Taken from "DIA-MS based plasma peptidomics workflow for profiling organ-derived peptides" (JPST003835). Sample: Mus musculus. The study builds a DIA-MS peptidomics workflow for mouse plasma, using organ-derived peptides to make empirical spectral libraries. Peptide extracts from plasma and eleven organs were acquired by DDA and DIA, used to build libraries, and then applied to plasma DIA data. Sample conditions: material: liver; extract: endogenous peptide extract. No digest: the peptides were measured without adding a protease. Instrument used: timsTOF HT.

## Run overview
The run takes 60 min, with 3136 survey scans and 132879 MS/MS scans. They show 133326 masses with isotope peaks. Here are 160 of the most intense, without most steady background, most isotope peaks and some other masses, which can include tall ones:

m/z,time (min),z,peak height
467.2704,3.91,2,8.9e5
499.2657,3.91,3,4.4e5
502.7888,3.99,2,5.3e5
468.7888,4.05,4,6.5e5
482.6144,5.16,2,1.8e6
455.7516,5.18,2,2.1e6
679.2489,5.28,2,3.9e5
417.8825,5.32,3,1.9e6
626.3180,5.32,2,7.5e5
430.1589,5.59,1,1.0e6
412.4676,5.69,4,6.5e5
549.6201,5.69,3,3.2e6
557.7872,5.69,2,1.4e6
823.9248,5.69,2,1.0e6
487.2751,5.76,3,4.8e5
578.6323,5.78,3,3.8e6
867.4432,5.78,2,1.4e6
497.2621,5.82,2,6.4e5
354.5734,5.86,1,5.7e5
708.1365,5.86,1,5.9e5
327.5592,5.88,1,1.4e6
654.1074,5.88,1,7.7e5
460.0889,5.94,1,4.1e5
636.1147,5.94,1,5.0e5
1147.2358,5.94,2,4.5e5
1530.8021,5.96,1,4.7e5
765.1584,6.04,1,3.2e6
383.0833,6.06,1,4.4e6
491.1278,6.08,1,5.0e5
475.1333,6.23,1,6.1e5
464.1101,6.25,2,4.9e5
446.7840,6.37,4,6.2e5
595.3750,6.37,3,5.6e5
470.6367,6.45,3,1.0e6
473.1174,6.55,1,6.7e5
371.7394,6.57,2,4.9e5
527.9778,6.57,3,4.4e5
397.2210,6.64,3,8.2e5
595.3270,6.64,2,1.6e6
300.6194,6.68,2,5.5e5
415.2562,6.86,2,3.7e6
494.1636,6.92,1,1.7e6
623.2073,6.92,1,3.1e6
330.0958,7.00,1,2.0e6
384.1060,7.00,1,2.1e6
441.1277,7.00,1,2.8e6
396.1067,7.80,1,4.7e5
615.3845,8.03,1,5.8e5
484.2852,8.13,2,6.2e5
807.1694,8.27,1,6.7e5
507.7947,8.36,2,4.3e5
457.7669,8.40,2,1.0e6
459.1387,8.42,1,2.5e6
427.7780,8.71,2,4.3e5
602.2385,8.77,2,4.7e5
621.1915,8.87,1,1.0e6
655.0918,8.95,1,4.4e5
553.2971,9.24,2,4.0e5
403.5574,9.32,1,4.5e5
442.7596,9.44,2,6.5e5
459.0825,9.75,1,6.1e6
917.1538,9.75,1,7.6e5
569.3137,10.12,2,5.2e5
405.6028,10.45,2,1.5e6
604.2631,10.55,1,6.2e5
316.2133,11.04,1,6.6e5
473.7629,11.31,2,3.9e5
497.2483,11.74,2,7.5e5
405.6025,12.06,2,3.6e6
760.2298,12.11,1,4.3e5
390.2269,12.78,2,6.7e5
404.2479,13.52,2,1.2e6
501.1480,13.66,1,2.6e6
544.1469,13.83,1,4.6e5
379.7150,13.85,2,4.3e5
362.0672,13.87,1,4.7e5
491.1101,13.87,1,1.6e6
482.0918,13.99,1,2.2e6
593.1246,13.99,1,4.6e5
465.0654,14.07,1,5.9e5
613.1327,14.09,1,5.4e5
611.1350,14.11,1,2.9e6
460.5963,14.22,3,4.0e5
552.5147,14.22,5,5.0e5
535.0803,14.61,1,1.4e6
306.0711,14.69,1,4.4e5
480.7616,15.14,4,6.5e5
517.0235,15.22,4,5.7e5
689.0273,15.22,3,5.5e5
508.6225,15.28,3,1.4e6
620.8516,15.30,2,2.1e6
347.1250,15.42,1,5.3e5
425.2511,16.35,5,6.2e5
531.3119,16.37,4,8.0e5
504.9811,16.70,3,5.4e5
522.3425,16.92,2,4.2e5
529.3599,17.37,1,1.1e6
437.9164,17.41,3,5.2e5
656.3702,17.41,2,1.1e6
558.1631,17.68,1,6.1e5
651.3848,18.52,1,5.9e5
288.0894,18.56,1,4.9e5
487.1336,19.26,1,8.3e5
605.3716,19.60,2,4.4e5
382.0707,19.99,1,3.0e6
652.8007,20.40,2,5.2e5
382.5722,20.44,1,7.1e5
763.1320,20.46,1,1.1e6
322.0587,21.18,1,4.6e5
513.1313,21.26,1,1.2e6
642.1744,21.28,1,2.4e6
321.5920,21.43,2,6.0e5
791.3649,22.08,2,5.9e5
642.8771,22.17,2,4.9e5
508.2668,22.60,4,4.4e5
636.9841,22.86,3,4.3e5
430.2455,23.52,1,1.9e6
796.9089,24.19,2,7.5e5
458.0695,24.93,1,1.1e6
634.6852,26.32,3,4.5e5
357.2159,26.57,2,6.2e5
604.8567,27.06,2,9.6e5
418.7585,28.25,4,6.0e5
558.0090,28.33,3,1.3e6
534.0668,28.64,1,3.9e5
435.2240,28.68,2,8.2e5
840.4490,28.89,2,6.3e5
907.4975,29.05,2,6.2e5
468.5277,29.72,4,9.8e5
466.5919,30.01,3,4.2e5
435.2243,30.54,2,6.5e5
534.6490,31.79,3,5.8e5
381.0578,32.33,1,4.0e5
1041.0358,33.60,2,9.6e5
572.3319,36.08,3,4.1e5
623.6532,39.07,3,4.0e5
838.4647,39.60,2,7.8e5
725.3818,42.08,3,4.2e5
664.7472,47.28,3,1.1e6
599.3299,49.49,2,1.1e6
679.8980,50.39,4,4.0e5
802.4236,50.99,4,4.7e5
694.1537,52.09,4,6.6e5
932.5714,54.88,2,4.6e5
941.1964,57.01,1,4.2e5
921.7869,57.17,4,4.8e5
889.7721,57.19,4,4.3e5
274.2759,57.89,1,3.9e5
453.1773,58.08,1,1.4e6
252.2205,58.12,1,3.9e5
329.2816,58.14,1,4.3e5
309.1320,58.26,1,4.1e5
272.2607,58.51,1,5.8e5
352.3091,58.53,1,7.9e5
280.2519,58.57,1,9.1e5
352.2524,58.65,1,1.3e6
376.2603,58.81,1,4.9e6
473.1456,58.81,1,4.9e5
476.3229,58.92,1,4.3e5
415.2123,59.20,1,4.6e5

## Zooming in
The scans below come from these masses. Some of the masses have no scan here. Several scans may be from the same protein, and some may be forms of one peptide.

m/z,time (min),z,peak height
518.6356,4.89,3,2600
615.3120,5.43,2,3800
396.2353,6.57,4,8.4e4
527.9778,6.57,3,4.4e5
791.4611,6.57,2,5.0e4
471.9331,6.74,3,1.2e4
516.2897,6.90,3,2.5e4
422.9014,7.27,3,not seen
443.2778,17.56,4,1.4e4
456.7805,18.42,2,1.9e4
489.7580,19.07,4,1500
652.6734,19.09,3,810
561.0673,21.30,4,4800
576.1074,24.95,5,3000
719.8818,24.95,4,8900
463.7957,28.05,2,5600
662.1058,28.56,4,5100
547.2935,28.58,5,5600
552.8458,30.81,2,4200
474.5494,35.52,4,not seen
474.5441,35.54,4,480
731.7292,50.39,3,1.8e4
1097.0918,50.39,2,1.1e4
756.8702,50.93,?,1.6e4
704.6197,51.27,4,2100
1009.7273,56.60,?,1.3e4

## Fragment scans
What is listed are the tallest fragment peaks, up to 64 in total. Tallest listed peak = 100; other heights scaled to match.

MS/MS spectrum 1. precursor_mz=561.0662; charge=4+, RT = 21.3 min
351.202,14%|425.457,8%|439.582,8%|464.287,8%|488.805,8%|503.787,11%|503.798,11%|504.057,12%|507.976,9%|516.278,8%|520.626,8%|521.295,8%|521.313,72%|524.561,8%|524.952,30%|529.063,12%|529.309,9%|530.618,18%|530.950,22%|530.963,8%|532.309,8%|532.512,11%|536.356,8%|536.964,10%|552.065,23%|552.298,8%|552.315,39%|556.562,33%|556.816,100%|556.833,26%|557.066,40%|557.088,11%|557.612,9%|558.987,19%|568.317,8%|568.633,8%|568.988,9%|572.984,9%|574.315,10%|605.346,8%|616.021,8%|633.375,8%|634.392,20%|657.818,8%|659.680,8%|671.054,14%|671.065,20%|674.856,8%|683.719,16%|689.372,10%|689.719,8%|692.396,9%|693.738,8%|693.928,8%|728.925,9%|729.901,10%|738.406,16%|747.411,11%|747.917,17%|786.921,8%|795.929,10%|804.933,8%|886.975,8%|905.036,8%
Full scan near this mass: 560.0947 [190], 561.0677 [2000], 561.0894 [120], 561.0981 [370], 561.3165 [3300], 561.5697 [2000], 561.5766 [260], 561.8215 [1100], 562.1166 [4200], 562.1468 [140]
Fragment assignments: 351.202 [y3+ +GFK], 464.287 [y4+ +L], 521.313 [y5+ +G], 634.392 [y6+ +I], 671.054 [y17+++], 747.411 [b12++], 574.315 [b14+++ +NI], 738.406 [b12-H2O++], 556.562 [precursor-H2O++++], 747.917 [b12++ M+1]
Plausible peptides: {"ETGKEKLPRYYKNIGLGFK": "90%"}

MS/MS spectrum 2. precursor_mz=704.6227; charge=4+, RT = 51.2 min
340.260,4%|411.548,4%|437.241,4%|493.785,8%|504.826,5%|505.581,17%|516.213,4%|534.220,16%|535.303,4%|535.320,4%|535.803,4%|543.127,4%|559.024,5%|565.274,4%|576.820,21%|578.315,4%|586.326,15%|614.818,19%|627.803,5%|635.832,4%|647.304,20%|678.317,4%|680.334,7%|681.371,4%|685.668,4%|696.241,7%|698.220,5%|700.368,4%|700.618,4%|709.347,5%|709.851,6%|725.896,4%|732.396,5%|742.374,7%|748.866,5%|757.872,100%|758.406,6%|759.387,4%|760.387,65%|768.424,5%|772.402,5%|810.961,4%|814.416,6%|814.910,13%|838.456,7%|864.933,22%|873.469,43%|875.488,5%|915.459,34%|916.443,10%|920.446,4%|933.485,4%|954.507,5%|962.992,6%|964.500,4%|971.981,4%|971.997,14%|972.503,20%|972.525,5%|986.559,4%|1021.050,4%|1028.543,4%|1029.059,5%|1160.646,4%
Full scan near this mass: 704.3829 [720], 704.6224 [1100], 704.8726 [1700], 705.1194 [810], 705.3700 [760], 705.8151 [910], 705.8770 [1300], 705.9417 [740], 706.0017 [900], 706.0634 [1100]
Fragment assignments: 709.347 [y11++], 757.872 [y12++ +P], 505.581 [y12+++], 814.416 [y13++ +I], 864.933 [y14++ +T], 915.459 [y15++ +T], 971.997 [y16++ +L], 1028.543 [y17++ +I], 534.220 [b5+], 647.304 [b6+ +L], 760.387 [b7+ +L], 873.469 [b8+ +I], 986.559 [b9+ +L], 962.992 [y16-H2O++], 516.213 [b5-H2O+], 742.374 [b7-H2O+], 732.396 [a7+], 700.368 [precursor-NH3++++], 340.260 [int(LLI)], 700.618 [precursor-NH3++++ M+1], 709.851 [y11++ M+1], 972.503 [y16++ M+1]
Plausible peptides: {"PSAYDLLILTTIPGLNYRHYQVMH": "90%"}

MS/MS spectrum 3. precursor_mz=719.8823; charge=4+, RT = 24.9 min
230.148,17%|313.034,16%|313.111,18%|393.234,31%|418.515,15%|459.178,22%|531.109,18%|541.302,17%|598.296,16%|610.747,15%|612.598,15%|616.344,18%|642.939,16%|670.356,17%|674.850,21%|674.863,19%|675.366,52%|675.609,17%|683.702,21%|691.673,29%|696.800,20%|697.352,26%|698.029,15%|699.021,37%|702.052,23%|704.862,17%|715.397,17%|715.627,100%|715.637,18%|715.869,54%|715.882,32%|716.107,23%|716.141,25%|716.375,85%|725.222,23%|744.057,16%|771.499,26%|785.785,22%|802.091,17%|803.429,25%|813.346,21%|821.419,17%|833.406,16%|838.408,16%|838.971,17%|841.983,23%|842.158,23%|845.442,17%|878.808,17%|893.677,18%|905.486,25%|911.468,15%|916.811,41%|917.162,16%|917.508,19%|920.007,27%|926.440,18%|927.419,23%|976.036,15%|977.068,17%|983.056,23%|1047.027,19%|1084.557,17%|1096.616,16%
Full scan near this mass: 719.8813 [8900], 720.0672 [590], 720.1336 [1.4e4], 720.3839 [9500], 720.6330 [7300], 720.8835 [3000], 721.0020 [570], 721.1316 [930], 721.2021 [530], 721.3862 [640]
Fragment assignments: 393.234 [y6++], 976.036 [y17++], 1096.616 [y19++ +QI], 785.785 [y20+++ +Y], 916.811 [y23+++ +DDY], 813.346 [b6+], 926.440 [b7+ +I], 598.296 [b10++ +LGV], 698.029 [b18+++], 715.869 [b12-H2O++], 716.375 [b12-NH3++], 715.627 [precursor-NH3++++], 715.882 [precursor-NH3++++ M+1]
Plausible peptides: {"KDDYYQILGVPRNASQKDIKKAYY": "90%"}

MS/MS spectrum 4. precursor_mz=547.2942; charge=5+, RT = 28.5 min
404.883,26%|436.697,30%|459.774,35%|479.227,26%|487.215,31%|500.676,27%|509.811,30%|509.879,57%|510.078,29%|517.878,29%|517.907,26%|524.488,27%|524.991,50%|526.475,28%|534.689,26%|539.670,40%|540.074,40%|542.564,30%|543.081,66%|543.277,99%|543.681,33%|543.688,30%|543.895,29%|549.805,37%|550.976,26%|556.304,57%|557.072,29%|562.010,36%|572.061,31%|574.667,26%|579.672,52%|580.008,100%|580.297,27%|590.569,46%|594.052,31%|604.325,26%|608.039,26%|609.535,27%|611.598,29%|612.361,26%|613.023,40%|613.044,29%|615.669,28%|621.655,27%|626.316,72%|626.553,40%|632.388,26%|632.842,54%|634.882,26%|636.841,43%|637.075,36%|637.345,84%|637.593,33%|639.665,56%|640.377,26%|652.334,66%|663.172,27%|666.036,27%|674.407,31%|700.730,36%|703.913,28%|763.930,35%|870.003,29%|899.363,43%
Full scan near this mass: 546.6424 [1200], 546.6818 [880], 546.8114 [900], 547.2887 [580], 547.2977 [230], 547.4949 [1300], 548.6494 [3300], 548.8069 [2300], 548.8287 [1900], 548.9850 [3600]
Fragment assignments: 763.930 [y13++], 579.672 [y15+++ +PL], 899.363 [b7+], 639.665 [b16+++], 556.304 [y10-NH3++], 543.688 [precursor-H2O^5], 543.895 [precursor-NH3^5], 580.008 [y15+++ M+1]
Plausible peptides: {"STWHYSHPPLLERLQALKNAKQD": "60%"}

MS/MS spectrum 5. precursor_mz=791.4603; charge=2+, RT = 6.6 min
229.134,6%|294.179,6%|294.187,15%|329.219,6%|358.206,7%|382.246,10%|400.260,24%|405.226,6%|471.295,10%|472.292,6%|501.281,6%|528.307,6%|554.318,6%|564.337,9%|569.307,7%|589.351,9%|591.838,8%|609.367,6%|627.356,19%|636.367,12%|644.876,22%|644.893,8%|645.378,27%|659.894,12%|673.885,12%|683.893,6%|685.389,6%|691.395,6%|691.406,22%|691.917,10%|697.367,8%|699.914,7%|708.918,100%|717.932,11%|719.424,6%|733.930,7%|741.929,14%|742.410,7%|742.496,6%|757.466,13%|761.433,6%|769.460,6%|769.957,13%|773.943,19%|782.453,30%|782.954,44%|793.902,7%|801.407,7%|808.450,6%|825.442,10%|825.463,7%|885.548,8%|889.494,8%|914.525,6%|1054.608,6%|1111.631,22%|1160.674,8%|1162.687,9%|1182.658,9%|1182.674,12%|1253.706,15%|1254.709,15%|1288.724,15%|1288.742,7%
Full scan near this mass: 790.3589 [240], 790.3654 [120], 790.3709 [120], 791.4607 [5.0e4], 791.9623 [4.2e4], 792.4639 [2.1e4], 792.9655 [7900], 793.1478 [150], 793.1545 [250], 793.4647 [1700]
Fragment assignments: 294.179 [y2+ +KF], 569.307 [y4+ +FQ], 697.367 [y5+ +Q], 825.463 [y6+ +K], 1054.608 [y8+ +TK], 1111.631 [y9+ +G], 1182.658 [y10+ +A], 591.838 [y10++], 1253.706 [y11+ +A], 627.356 [y11++], 691.406 [y12++ +K], 741.929 [y13++ +T], 329.219 [b3+ +VTK], 400.260 [b4+ +A], 471.295 [b5+ +A], 528.307 [b6+ +G], 757.466 [b8+ +TK], 885.548 [b9+ +K], 1160.674 [b11+ +QF], 1288.742 [b12+ +Q], 644.876 [b12++], 708.918 [b13++ +K], 808.450 [y6-NH3+], 382.246 [b4-H2O+], 636.367 [b12-NH3++], 699.914 [b13-H2O++], 782.453 [precursor-H2O++], 782.954 [precursor-NH3++], 645.378 [b12++ M+1], 1254.709 [y11+ M+1]
Plausible peptides: {"VTKAAGTKKQFQKF": "99%"}

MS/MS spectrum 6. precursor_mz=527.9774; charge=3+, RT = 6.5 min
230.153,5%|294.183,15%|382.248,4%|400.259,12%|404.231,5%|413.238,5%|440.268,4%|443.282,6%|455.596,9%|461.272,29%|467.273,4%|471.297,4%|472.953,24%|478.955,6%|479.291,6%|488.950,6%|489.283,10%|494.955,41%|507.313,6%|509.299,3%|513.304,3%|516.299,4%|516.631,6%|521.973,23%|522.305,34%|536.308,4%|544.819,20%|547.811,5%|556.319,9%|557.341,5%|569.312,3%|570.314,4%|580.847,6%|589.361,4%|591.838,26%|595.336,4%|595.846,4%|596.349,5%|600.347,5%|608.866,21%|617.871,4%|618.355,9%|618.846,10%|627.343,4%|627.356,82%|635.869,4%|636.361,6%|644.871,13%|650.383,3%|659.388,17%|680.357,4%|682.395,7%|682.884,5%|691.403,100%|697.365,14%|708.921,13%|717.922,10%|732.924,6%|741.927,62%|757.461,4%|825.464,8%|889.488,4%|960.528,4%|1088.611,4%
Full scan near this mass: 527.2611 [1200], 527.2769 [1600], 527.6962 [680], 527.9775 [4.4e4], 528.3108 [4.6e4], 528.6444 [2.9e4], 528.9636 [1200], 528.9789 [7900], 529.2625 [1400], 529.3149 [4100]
The same neutral mass as scan 5, at another charge and at about the same time. The peaks in common include scan 5's y2+, y4+, y5+, y6+, y10++, y11++, y12++ and y13++.
Fragment assignments: 294.183 [y2+ +KF], 569.312 [y4+ +FQ], 697.365 [y5+ +Q], 825.464 [y6+ +K], 413.238 [y6++], 556.319 [y9++ +GTK], 591.838 [y10++ +A], 627.356 [y11++ +A], 691.403 [y12++ +K], 461.272 [y12+++], 741.927 [y13++ +T], 494.955 [y13+++], 400.259 [b4+], 471.297 [b5+ +A], 757.461 [b8+ +GTK], 443.282 [b9++ +K], 507.313 [b10++ +Q], 580.847 [b11++ +F], 644.871 [b12++ +Q], 708.921 [b13++ +K], 404.231 [y3-H2O+], 547.811 [y9-NH3++], 618.355 [y11-H2O++], 618.846 [y11-NH3++], 682.395 [y12-H2O++], 682.884 [y12-NH3++], 732.924 [y13-H2O++], 382.248 [b4-H2O+], 635.869 [b12-H2O++], 636.361 [b12-NH3++], 521.973 [precursor-H2O+++], 522.305 [precursor-NH3+++], 230.153 [int(TK)]
Plausible peptides: {"VTKAAGTKKQFQKF": "99%"}

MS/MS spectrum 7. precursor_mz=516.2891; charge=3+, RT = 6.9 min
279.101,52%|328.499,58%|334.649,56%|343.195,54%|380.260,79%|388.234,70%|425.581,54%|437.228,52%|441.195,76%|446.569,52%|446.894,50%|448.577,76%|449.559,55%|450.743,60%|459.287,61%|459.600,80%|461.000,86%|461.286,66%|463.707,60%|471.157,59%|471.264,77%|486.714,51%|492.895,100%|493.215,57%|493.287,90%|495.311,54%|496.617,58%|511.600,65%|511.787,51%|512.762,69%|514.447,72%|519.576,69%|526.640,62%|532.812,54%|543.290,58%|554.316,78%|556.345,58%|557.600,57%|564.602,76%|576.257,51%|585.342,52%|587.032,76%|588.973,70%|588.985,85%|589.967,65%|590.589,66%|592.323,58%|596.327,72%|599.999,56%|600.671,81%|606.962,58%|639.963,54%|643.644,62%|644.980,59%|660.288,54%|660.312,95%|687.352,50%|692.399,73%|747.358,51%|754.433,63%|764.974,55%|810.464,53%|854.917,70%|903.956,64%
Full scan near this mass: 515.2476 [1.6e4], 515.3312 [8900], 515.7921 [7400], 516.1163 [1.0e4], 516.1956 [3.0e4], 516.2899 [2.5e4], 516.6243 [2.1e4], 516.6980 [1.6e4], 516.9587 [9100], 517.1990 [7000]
Fragment assignments: 459.287 [y4+], 556.345 [y5+ +P], 585.342 [y10++], 692.399 [y12++ +DV], 279.101 [b2+ +YD]
Plausible peptides: {"YDVEEKKVPKPKS": "90%"}

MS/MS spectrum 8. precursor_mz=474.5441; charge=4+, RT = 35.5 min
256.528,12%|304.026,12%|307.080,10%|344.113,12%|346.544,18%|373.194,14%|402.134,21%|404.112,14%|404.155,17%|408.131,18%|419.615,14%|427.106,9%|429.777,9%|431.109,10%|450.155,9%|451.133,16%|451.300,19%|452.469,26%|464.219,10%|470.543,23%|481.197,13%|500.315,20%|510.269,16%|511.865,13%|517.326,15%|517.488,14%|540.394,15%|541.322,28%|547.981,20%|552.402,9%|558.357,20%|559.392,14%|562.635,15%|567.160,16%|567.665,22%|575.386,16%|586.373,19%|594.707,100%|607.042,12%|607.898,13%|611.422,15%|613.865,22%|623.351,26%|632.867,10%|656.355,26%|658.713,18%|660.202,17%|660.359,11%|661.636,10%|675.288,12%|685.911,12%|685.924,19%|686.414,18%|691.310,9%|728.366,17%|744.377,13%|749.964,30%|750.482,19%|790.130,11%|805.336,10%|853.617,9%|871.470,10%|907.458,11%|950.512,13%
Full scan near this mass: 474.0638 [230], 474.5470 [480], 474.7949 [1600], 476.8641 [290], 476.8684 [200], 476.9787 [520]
Fragment assignments: 510.269 [y4+], 623.351 [y5+ +L], 685.911 [y11++], 749.964 [y12++ +K], 500.315 [y12+++], 594.707 [y15+++ +GII], 871.470 [y7-NH3+], 686.414 [y11++ M+1]
Plausible peptides: {"(ac)-AGIIKKQILKHLSRFT": "90%"}

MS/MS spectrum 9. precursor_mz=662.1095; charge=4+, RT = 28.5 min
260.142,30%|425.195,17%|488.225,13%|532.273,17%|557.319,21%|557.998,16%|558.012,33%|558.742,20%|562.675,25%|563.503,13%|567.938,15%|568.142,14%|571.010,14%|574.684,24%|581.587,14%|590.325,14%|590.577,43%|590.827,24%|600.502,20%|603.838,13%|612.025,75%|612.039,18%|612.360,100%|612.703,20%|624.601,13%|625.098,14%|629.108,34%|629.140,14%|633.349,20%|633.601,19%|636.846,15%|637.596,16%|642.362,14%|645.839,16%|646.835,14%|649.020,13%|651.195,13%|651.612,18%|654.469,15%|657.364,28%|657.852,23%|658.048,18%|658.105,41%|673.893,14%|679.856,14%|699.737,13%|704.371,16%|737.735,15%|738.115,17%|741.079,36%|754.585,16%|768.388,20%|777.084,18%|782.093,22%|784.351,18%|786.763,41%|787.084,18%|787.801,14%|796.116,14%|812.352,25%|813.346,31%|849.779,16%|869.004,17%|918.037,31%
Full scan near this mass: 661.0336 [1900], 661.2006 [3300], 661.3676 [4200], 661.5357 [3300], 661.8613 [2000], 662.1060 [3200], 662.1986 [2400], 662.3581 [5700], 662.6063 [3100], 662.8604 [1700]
Fragment assignments: 869.004 [y15++], 612.025 [y16+++ +P], 741.079 [y19+++ +YSH], 786.763 [y20+++ +H], 590.325 [y20++++], 636.846 [y21++++ +W], 425.195 [b3+ +TWH], 812.352 [b6+ +YSH], 260.142 [a2+], 784.351 [a6+], 657.852 [precursor-NH3++++], 612.360 [y16+++ M+1], 658.105 [precursor-NH3++++ M+1]
Plausible peptides: {"TWHYSHPPLLERLQALKNAKQD": "60%"}

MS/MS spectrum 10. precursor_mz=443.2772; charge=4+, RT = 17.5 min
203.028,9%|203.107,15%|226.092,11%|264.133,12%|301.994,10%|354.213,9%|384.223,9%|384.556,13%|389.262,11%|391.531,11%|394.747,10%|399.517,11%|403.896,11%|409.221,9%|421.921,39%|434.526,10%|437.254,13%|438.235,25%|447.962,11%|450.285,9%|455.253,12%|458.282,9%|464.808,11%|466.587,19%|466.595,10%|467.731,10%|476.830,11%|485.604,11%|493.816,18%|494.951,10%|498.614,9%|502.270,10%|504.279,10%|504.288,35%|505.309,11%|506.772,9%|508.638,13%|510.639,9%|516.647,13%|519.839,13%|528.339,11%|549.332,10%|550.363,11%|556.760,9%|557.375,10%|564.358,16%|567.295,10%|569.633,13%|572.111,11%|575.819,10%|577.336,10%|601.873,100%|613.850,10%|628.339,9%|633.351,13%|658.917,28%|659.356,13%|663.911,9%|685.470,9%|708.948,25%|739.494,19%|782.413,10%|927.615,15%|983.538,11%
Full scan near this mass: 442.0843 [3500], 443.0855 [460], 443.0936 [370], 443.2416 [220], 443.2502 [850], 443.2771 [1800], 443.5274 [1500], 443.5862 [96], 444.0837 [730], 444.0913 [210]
Fragment assignments: 557.375 [y5+], 685.470 [y6+ +K], 927.615 [y8+ +NK], 528.339 [y9++ +Q], 601.873 [y10++ +F], 708.948 [y12++ +TI], 505.309 [y13+++ +P], 354.213 [b3+ +KQP], 455.253 [b4+ +T], 437.254 [b4-H2O+], 438.235 [b4-NH3+]
Plausible peptides: {"KQPTIFQNKKRVLLG": "99%"}

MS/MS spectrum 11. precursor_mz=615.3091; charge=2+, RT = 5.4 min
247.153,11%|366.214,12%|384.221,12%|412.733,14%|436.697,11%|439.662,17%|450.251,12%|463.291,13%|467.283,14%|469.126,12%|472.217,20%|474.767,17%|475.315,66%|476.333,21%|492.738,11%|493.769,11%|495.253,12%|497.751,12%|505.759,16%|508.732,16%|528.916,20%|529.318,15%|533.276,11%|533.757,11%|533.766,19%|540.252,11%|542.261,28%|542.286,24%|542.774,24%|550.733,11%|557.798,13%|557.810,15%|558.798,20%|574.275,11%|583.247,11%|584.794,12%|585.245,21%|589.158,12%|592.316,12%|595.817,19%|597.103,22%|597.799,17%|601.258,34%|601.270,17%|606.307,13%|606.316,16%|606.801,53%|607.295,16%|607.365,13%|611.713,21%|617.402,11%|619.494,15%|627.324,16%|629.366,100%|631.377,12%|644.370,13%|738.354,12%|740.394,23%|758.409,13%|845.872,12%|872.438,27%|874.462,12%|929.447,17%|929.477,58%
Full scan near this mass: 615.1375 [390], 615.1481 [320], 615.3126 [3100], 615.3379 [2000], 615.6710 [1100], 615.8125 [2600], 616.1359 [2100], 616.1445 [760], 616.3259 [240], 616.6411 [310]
Fragment assignments: 629.366 [y6+], 758.409 [y7+ +E], 872.438 [y8+ +N], 929.477 [y9+ +G], 557.798 [y11++ +GK], 472.217 [b5+], 601.258 [b6+ +E], 492.738 [b10++], 740.394 [y7-H2O+], 583.247 [b6-H2O+], 533.276 [b11-H2O++], 533.766 [b11-NH3++], 606.307 [precursor-H2O++], 606.801 [precursor-NH3++]
Plausible peptides: {"DGKGNEPGTKVQ": "99%"}

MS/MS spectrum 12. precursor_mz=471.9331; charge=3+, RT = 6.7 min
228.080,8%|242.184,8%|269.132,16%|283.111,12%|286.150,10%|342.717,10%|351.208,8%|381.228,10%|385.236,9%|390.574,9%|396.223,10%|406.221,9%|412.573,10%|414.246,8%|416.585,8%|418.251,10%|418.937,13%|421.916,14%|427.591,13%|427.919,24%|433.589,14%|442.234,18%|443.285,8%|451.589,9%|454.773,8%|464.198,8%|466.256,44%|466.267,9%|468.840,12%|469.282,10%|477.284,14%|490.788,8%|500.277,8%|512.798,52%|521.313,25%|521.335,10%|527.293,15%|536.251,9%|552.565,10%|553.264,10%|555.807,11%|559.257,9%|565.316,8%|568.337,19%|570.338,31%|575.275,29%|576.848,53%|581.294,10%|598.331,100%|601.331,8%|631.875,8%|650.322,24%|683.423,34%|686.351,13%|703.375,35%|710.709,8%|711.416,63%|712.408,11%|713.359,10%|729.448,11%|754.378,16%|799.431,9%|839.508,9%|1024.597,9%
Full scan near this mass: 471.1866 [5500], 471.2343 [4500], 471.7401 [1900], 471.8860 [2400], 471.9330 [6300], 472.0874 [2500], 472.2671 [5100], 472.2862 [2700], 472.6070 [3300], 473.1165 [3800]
Fragment assignments: 575.275 [y5+], 703.375 [y6+ +K], 286.150 [b2+ +ER], 527.293 [b4+ +LQ], 598.331 [b5+ +A], 711.416 [b6+ +L], 839.508 [b7+ +K], 477.284 [b8++ +N], 1024.597 [b9+ +A], 512.798 [b9++], 576.848 [b10++ +K], 686.351 [y6-NH3+], 799.431 [y7-NH3+], 381.228 [b3-H2O+], 568.337 [b10-NH3++], 631.875 [b11-H2O++], 570.338 [a5+], 683.423 [a6+], 466.256 [precursor-NH3+++]
Plausible peptides: {"ERLQALKNAKQD": "99%"}

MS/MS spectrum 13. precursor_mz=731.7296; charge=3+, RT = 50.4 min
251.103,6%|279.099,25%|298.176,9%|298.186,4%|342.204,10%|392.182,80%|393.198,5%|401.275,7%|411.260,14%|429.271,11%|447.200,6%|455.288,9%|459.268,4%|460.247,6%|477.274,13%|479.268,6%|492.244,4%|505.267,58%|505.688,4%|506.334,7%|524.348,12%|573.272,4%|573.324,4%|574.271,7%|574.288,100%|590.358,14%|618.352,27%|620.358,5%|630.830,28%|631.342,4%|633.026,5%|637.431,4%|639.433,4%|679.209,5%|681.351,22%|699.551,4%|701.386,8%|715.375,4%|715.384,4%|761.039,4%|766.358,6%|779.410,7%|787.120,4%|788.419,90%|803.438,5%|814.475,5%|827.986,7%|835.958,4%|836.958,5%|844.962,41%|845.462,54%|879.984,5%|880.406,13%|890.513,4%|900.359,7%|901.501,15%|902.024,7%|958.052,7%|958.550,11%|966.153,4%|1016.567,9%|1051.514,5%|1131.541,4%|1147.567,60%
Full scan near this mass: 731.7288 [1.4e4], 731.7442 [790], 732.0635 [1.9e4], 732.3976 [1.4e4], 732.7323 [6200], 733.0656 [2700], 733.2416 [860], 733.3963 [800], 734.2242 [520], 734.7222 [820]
Fragment assignments: 447.200 [y3+ +HYQ], 766.358 [y5+ +YR], 880.406 [y6+ +N], 1147.567 [y9+ +PGL], 574.288 [y9++], 630.830 [y10++ +I], 681.351 [y11++ +T], 788.419 [y13++ +LT], 844.962 [y14++ +I], 901.501 [y15++ +L], 958.052 [y16++ +L], 279.099 [b2+ +YD], 392.182 [b3+ +L], 505.267 [b4+ +L], 618.352 [b5+ +I], 779.410 [y13-H2O++], 835.958 [y14-H2O++], 814.475 [b7-H2O+], 251.103 [a2+], 477.274 [a4+], 590.358 [a5+], 342.204 [int(DLL)], 429.271 [int(ILTT)], 455.288 [int(DLLI)], 845.462 [y14++ M+1], 958.550 [y16++ M+1]
Plausible peptides: {"YDLLILTTIPGLNYRHYQ": "99%"}

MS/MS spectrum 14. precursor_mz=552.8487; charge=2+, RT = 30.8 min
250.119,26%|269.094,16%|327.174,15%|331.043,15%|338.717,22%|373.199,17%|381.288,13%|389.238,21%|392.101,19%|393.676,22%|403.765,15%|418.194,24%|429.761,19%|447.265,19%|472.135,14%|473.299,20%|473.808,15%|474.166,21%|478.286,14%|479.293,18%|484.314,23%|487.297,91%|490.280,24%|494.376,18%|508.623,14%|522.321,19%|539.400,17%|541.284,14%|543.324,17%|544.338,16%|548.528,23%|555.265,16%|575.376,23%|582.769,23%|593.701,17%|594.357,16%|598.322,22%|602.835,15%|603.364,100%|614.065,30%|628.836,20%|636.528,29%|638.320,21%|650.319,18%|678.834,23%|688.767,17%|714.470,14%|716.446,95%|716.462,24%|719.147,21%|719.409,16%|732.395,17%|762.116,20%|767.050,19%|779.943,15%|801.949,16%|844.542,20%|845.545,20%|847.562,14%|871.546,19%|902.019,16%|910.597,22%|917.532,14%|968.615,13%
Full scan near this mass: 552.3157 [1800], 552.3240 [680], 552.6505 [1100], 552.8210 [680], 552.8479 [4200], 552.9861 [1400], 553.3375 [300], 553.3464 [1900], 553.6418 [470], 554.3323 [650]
Fragment assignments: 389.238 [y3+ +KEL], 714.470 [y6+ +VLL], 910.597 [y8+ +PV], 484.314 [y9++ +G], 490.280 [b5+], 603.364 [b6+ +L], 716.446 [b7+ +L], 844.542 [b8+ +K], 487.297 [b9++ +E], 373.199 [b4-H2O+], 478.286 [b9-H2O++], 845.545 [b8+ M+1]
Plausible peptides: {"HGPVVLLKEL": "99%"}

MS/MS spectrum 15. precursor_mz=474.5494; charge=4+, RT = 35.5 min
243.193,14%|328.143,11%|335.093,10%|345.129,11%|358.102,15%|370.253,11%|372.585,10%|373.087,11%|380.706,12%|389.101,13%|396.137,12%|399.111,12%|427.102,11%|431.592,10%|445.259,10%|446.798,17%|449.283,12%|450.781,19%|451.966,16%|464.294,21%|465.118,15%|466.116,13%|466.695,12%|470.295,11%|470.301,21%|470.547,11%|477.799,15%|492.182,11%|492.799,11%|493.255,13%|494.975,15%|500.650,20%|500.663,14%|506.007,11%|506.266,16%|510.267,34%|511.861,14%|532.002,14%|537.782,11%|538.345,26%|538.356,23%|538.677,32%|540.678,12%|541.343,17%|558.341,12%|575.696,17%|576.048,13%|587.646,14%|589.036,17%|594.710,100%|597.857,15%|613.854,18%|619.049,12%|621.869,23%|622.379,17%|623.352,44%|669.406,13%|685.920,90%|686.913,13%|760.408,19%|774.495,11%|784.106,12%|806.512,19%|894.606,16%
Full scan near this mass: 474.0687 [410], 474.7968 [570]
Same precursor as scan 8 and at about the same time. Recurring here: scan 8's y4+, y5+, y11++ and y15+++.
Fragment assignments: 510.267 [y4+], 623.352 [y5+ +L], 760.408 [y6+ +H], 380.706 [y6++], 621.869 [y10++], 685.920 [y11++ +K], 806.512 [y13++ +IK], 575.696 [y14+++ +I], 594.710 [y15+++ +G], 470.295 [precursor-NH3++++], 470.547 [precursor-NH3++++ M+1]
Plausible peptides: {"(ac)-AGIIKKQILKHLSRFT": "99%"}

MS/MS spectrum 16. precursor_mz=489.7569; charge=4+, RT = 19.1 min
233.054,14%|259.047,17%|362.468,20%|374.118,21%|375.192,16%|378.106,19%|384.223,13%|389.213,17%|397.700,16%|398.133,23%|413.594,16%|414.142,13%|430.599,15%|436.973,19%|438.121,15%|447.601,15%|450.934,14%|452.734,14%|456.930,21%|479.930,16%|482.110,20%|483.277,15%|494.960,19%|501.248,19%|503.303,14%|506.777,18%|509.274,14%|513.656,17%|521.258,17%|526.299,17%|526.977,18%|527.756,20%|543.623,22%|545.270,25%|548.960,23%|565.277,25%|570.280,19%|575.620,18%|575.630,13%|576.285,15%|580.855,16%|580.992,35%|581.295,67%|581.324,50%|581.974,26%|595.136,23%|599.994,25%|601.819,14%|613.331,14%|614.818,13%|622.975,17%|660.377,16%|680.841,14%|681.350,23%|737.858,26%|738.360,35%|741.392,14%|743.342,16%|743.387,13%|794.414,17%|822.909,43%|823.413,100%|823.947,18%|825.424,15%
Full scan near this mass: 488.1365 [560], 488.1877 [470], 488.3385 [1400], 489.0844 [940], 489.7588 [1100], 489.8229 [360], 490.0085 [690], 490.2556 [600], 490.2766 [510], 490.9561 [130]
Fragment assignments: 613.331 [y5+], 741.392 [y6+ +Q], 452.734 [y7++ +Y], 521.258 [y8++ +H], 680.841 [y10++ +YR], 737.858 [y11++ +N], 794.414 [y12++ +L], 822.909 [y13++ +G], 581.295 [y14+++ +P], 738.360 [y11++ M+1]
Plausible peptides: {"TIPGLNYRHYQVMHAR": "99%"}

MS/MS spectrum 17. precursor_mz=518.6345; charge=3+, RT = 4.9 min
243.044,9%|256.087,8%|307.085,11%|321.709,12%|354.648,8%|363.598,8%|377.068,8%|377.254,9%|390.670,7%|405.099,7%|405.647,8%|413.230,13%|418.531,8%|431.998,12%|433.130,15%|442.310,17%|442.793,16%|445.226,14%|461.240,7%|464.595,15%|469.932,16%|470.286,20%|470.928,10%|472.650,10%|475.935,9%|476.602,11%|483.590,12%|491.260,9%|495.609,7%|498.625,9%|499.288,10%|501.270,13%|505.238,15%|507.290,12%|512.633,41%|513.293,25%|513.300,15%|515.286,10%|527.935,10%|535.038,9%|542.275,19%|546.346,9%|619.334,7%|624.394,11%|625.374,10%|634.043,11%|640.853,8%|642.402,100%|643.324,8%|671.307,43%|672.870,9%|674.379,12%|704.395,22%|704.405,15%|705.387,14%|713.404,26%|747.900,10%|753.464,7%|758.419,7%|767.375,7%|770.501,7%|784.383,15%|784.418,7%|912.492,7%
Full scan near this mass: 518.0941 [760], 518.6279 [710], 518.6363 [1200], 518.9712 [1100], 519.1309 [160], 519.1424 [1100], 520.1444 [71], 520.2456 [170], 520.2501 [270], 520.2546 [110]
Fragment assignments: 642.402 [y5+], 321.709 [y5++], 770.501 [y6+ +K], 413.230 [b4+], 542.275 [b5+ +E], 671.307 [b6+ +E], 784.383 [b7+ +L], 912.492 [b8+ +K], 704.395 [b12++], 625.374 [y5-NH3+], 753.464 [y6-NH3+], 767.375 [b7-NH3+], 512.633 [precursor-H2O+++]
Plausible peptides: {"RNAAEELKPRNKK": "99%"}

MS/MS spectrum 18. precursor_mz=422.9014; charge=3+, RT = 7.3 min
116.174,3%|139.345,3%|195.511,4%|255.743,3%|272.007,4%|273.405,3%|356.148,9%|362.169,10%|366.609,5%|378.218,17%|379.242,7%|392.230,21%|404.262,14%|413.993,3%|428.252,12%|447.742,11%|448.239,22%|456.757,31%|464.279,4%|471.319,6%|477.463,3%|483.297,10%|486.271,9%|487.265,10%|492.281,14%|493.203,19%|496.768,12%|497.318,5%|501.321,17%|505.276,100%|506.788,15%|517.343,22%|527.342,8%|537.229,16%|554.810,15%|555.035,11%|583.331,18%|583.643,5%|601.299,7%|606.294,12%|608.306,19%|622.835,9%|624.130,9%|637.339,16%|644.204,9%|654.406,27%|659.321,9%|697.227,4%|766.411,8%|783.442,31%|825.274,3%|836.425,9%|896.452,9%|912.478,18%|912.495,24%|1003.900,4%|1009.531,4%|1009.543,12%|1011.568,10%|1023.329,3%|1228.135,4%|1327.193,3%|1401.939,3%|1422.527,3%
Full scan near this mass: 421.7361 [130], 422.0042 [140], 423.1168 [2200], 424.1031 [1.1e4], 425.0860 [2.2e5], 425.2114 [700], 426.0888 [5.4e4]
Fragment assignments: 404.262 [y3+ +KTR], 517.343 [y4+ +I], 654.406 [y5+ +H], 783.442 [y6+ +E], 392.230 [y6++], 912.495 [y7+ +E], 456.757 [y7++], 1009.543 [y8+ +P], 505.276 [y8++], 554.810 [y9++ +V], 583.331 [y10++ +G], 766.411 [y6-NH3+], 447.742 [y7-H2O++], 448.239 [y7-NH3++], 496.768 [y8-NH3++], 487.265 [b9-H2O++], 356.148 [int(PEE)], 493.203 [int(PEEH)]
Plausible peptides: {"TGVPEEHIKTR": "99%"}

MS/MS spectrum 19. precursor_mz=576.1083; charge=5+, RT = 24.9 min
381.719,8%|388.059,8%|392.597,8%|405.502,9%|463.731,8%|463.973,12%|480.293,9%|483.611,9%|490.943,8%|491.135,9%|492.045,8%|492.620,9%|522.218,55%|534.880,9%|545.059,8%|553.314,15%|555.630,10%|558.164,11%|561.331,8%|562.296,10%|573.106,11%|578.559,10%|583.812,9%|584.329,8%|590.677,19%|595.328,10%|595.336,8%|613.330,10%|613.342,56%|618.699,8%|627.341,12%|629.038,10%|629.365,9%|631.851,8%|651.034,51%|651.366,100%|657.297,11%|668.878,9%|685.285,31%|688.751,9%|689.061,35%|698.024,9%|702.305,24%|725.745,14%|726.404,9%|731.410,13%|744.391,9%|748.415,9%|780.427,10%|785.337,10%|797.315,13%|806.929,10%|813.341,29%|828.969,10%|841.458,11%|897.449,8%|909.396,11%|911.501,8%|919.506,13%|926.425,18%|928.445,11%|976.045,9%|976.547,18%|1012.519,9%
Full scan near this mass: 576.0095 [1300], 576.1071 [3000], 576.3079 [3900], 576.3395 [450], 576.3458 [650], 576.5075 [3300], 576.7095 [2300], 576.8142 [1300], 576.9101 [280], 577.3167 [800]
Same neutral mass as scan 3, at another charge and at about the same time. Shared peaks include that scan's b6+, b7+, b18+++ and y17++.
Fragment assignments: 841.458 [y14++], 919.506 [y16++ +GV], 613.330 [y16+++], 976.045 [y17++ +L], 651.034 [y17+++], 731.410 [y19+++ +QI], 522.218 [b4+], 685.285 [b5+ +Y], 813.341 [b6+ +Q], 926.425 [b7+ +I], 698.024 [b18+++], 909.396 [b7-NH3+], 651.366 [y17+++ M+1], 976.547 [y17++ M+1]
Plausible peptides: {"KDDYYQILGVPRNASQKDIKKAYY": "90%"}

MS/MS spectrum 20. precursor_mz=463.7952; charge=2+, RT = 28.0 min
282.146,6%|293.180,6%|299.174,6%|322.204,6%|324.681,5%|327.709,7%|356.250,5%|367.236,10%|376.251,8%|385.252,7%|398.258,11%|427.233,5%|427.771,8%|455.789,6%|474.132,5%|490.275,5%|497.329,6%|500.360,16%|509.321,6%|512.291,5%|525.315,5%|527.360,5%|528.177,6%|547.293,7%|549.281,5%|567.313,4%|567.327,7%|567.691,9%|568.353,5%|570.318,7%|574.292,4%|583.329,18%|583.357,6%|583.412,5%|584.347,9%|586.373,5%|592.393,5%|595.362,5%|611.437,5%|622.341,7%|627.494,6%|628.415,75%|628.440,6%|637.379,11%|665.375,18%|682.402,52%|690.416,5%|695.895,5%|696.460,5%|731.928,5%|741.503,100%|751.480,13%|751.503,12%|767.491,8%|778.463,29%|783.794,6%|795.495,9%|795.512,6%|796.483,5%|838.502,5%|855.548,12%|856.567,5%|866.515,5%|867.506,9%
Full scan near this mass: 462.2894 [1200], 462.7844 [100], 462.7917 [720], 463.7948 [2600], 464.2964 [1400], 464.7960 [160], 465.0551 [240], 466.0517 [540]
Fragment assignments: 500.360 [y4+], 628.415 [y5+ +Q], 741.503 [y6+ +L], 855.548 [y7+ +N], 299.174 [b3+ +ANL], 427.233 [b4+ +Q], 583.329 [b5+ +R], 682.402 [b6+ +V], 795.495 [b7+ +L], 282.146 [b3-NH3+], 665.375 [b6-NH3+], 778.463 [b7-NH3+], 767.491 [a7+]
Plausible peptides: {"ANLQRVLL": "99%"}

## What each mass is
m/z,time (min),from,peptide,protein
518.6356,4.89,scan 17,RNAAEELKPRNKK,Rae1
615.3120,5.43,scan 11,DGKGNEPGTKVQ,Dnaja3
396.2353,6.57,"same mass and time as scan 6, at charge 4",VTKAAGTKKQFQKF,Rps11
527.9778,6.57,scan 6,VTKAAGTKKQFQKF,Rps11
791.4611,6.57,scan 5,VTKAAGTKKQFQKF,Rps11
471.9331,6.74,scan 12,ERLQALKNAKQD,Zmpste24
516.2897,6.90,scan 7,YDVEEKKVPKPKS,Ndufs4
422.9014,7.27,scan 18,TGVPEEHIKTR,Ndufs4
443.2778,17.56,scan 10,KQPTIFQNKKRVLLG,Rps11
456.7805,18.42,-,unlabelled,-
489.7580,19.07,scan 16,TIPGLNYRHYQVMHAR,Man2b2
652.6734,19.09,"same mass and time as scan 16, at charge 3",TIPGLNYRHYQVMHAR,Man2b2
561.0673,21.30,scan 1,ETGKEKLPRYYKNIGLGFK,Rps11
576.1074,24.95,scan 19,KDDYYQILGVPRNASQKDIKKAYY,Dnaja3
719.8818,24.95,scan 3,KDDYYQILGVPRNASQKDIKKAYY,Dnaja3
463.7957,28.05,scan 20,ANLQRVLL,Man2b2
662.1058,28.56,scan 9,TWHYSHPPLLERLQALKNAKQD (uncertain),"Zmpste24, if the peptide is right"
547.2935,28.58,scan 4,STWHYSHPPLLERLQALKNAKQD (uncertain),"Zmpste24, if the peptide is right"
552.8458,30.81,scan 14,HGPVVLLKEL,Man2b2
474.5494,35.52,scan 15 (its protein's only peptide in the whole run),(ac)-AGIIKKQILKHLSRFT,Bltp3b (rests on one peptide)
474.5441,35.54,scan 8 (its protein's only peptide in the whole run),(ac)-AGIIKKQILKHLSRFT,Bltp3b (rests on one peptide)
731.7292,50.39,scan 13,YDLLILTTIPGLNYRHYQ,Man2b2
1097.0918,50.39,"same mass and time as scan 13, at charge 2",YDLLILTTIPGLNYRHYQ,Man2b2
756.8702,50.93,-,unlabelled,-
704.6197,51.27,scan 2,PSAYDLLILTTIPGLNYRHYQVMH,Man2b2
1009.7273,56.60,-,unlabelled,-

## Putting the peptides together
- Scans 1, 5, 6 and 10: 3 peptides of Small ribosomal subunit protein uS17 (Rps11, P62281). These scans cover residues 12-45 and 145-158 of its 158 residues.
- Scans 2, 13, 14, 16 and 20: 5 peptides of Epididymis-specific alpha-mannosidase (Man2b2, O54782). These scans cover residues 533-558, 854-863 and 918-925 of its 1018 residues.
- Scans 3, 11 and 19: 2 peptides of DnaJ homolog subfamily A member 3, mitochondrial (Dnaja3, Q99M87). These scans cover residues 91-114 and 240-251 of its 480 residues.
- Scans 7 and 18: 2 peptides of NADH dehydrogenase [ubiquinone] iron-sulfur protein 4, mitochondrial (Ndufs4, Q9CXZ1). These scans cover residues 65-75 and 145-157 of its 175 residues.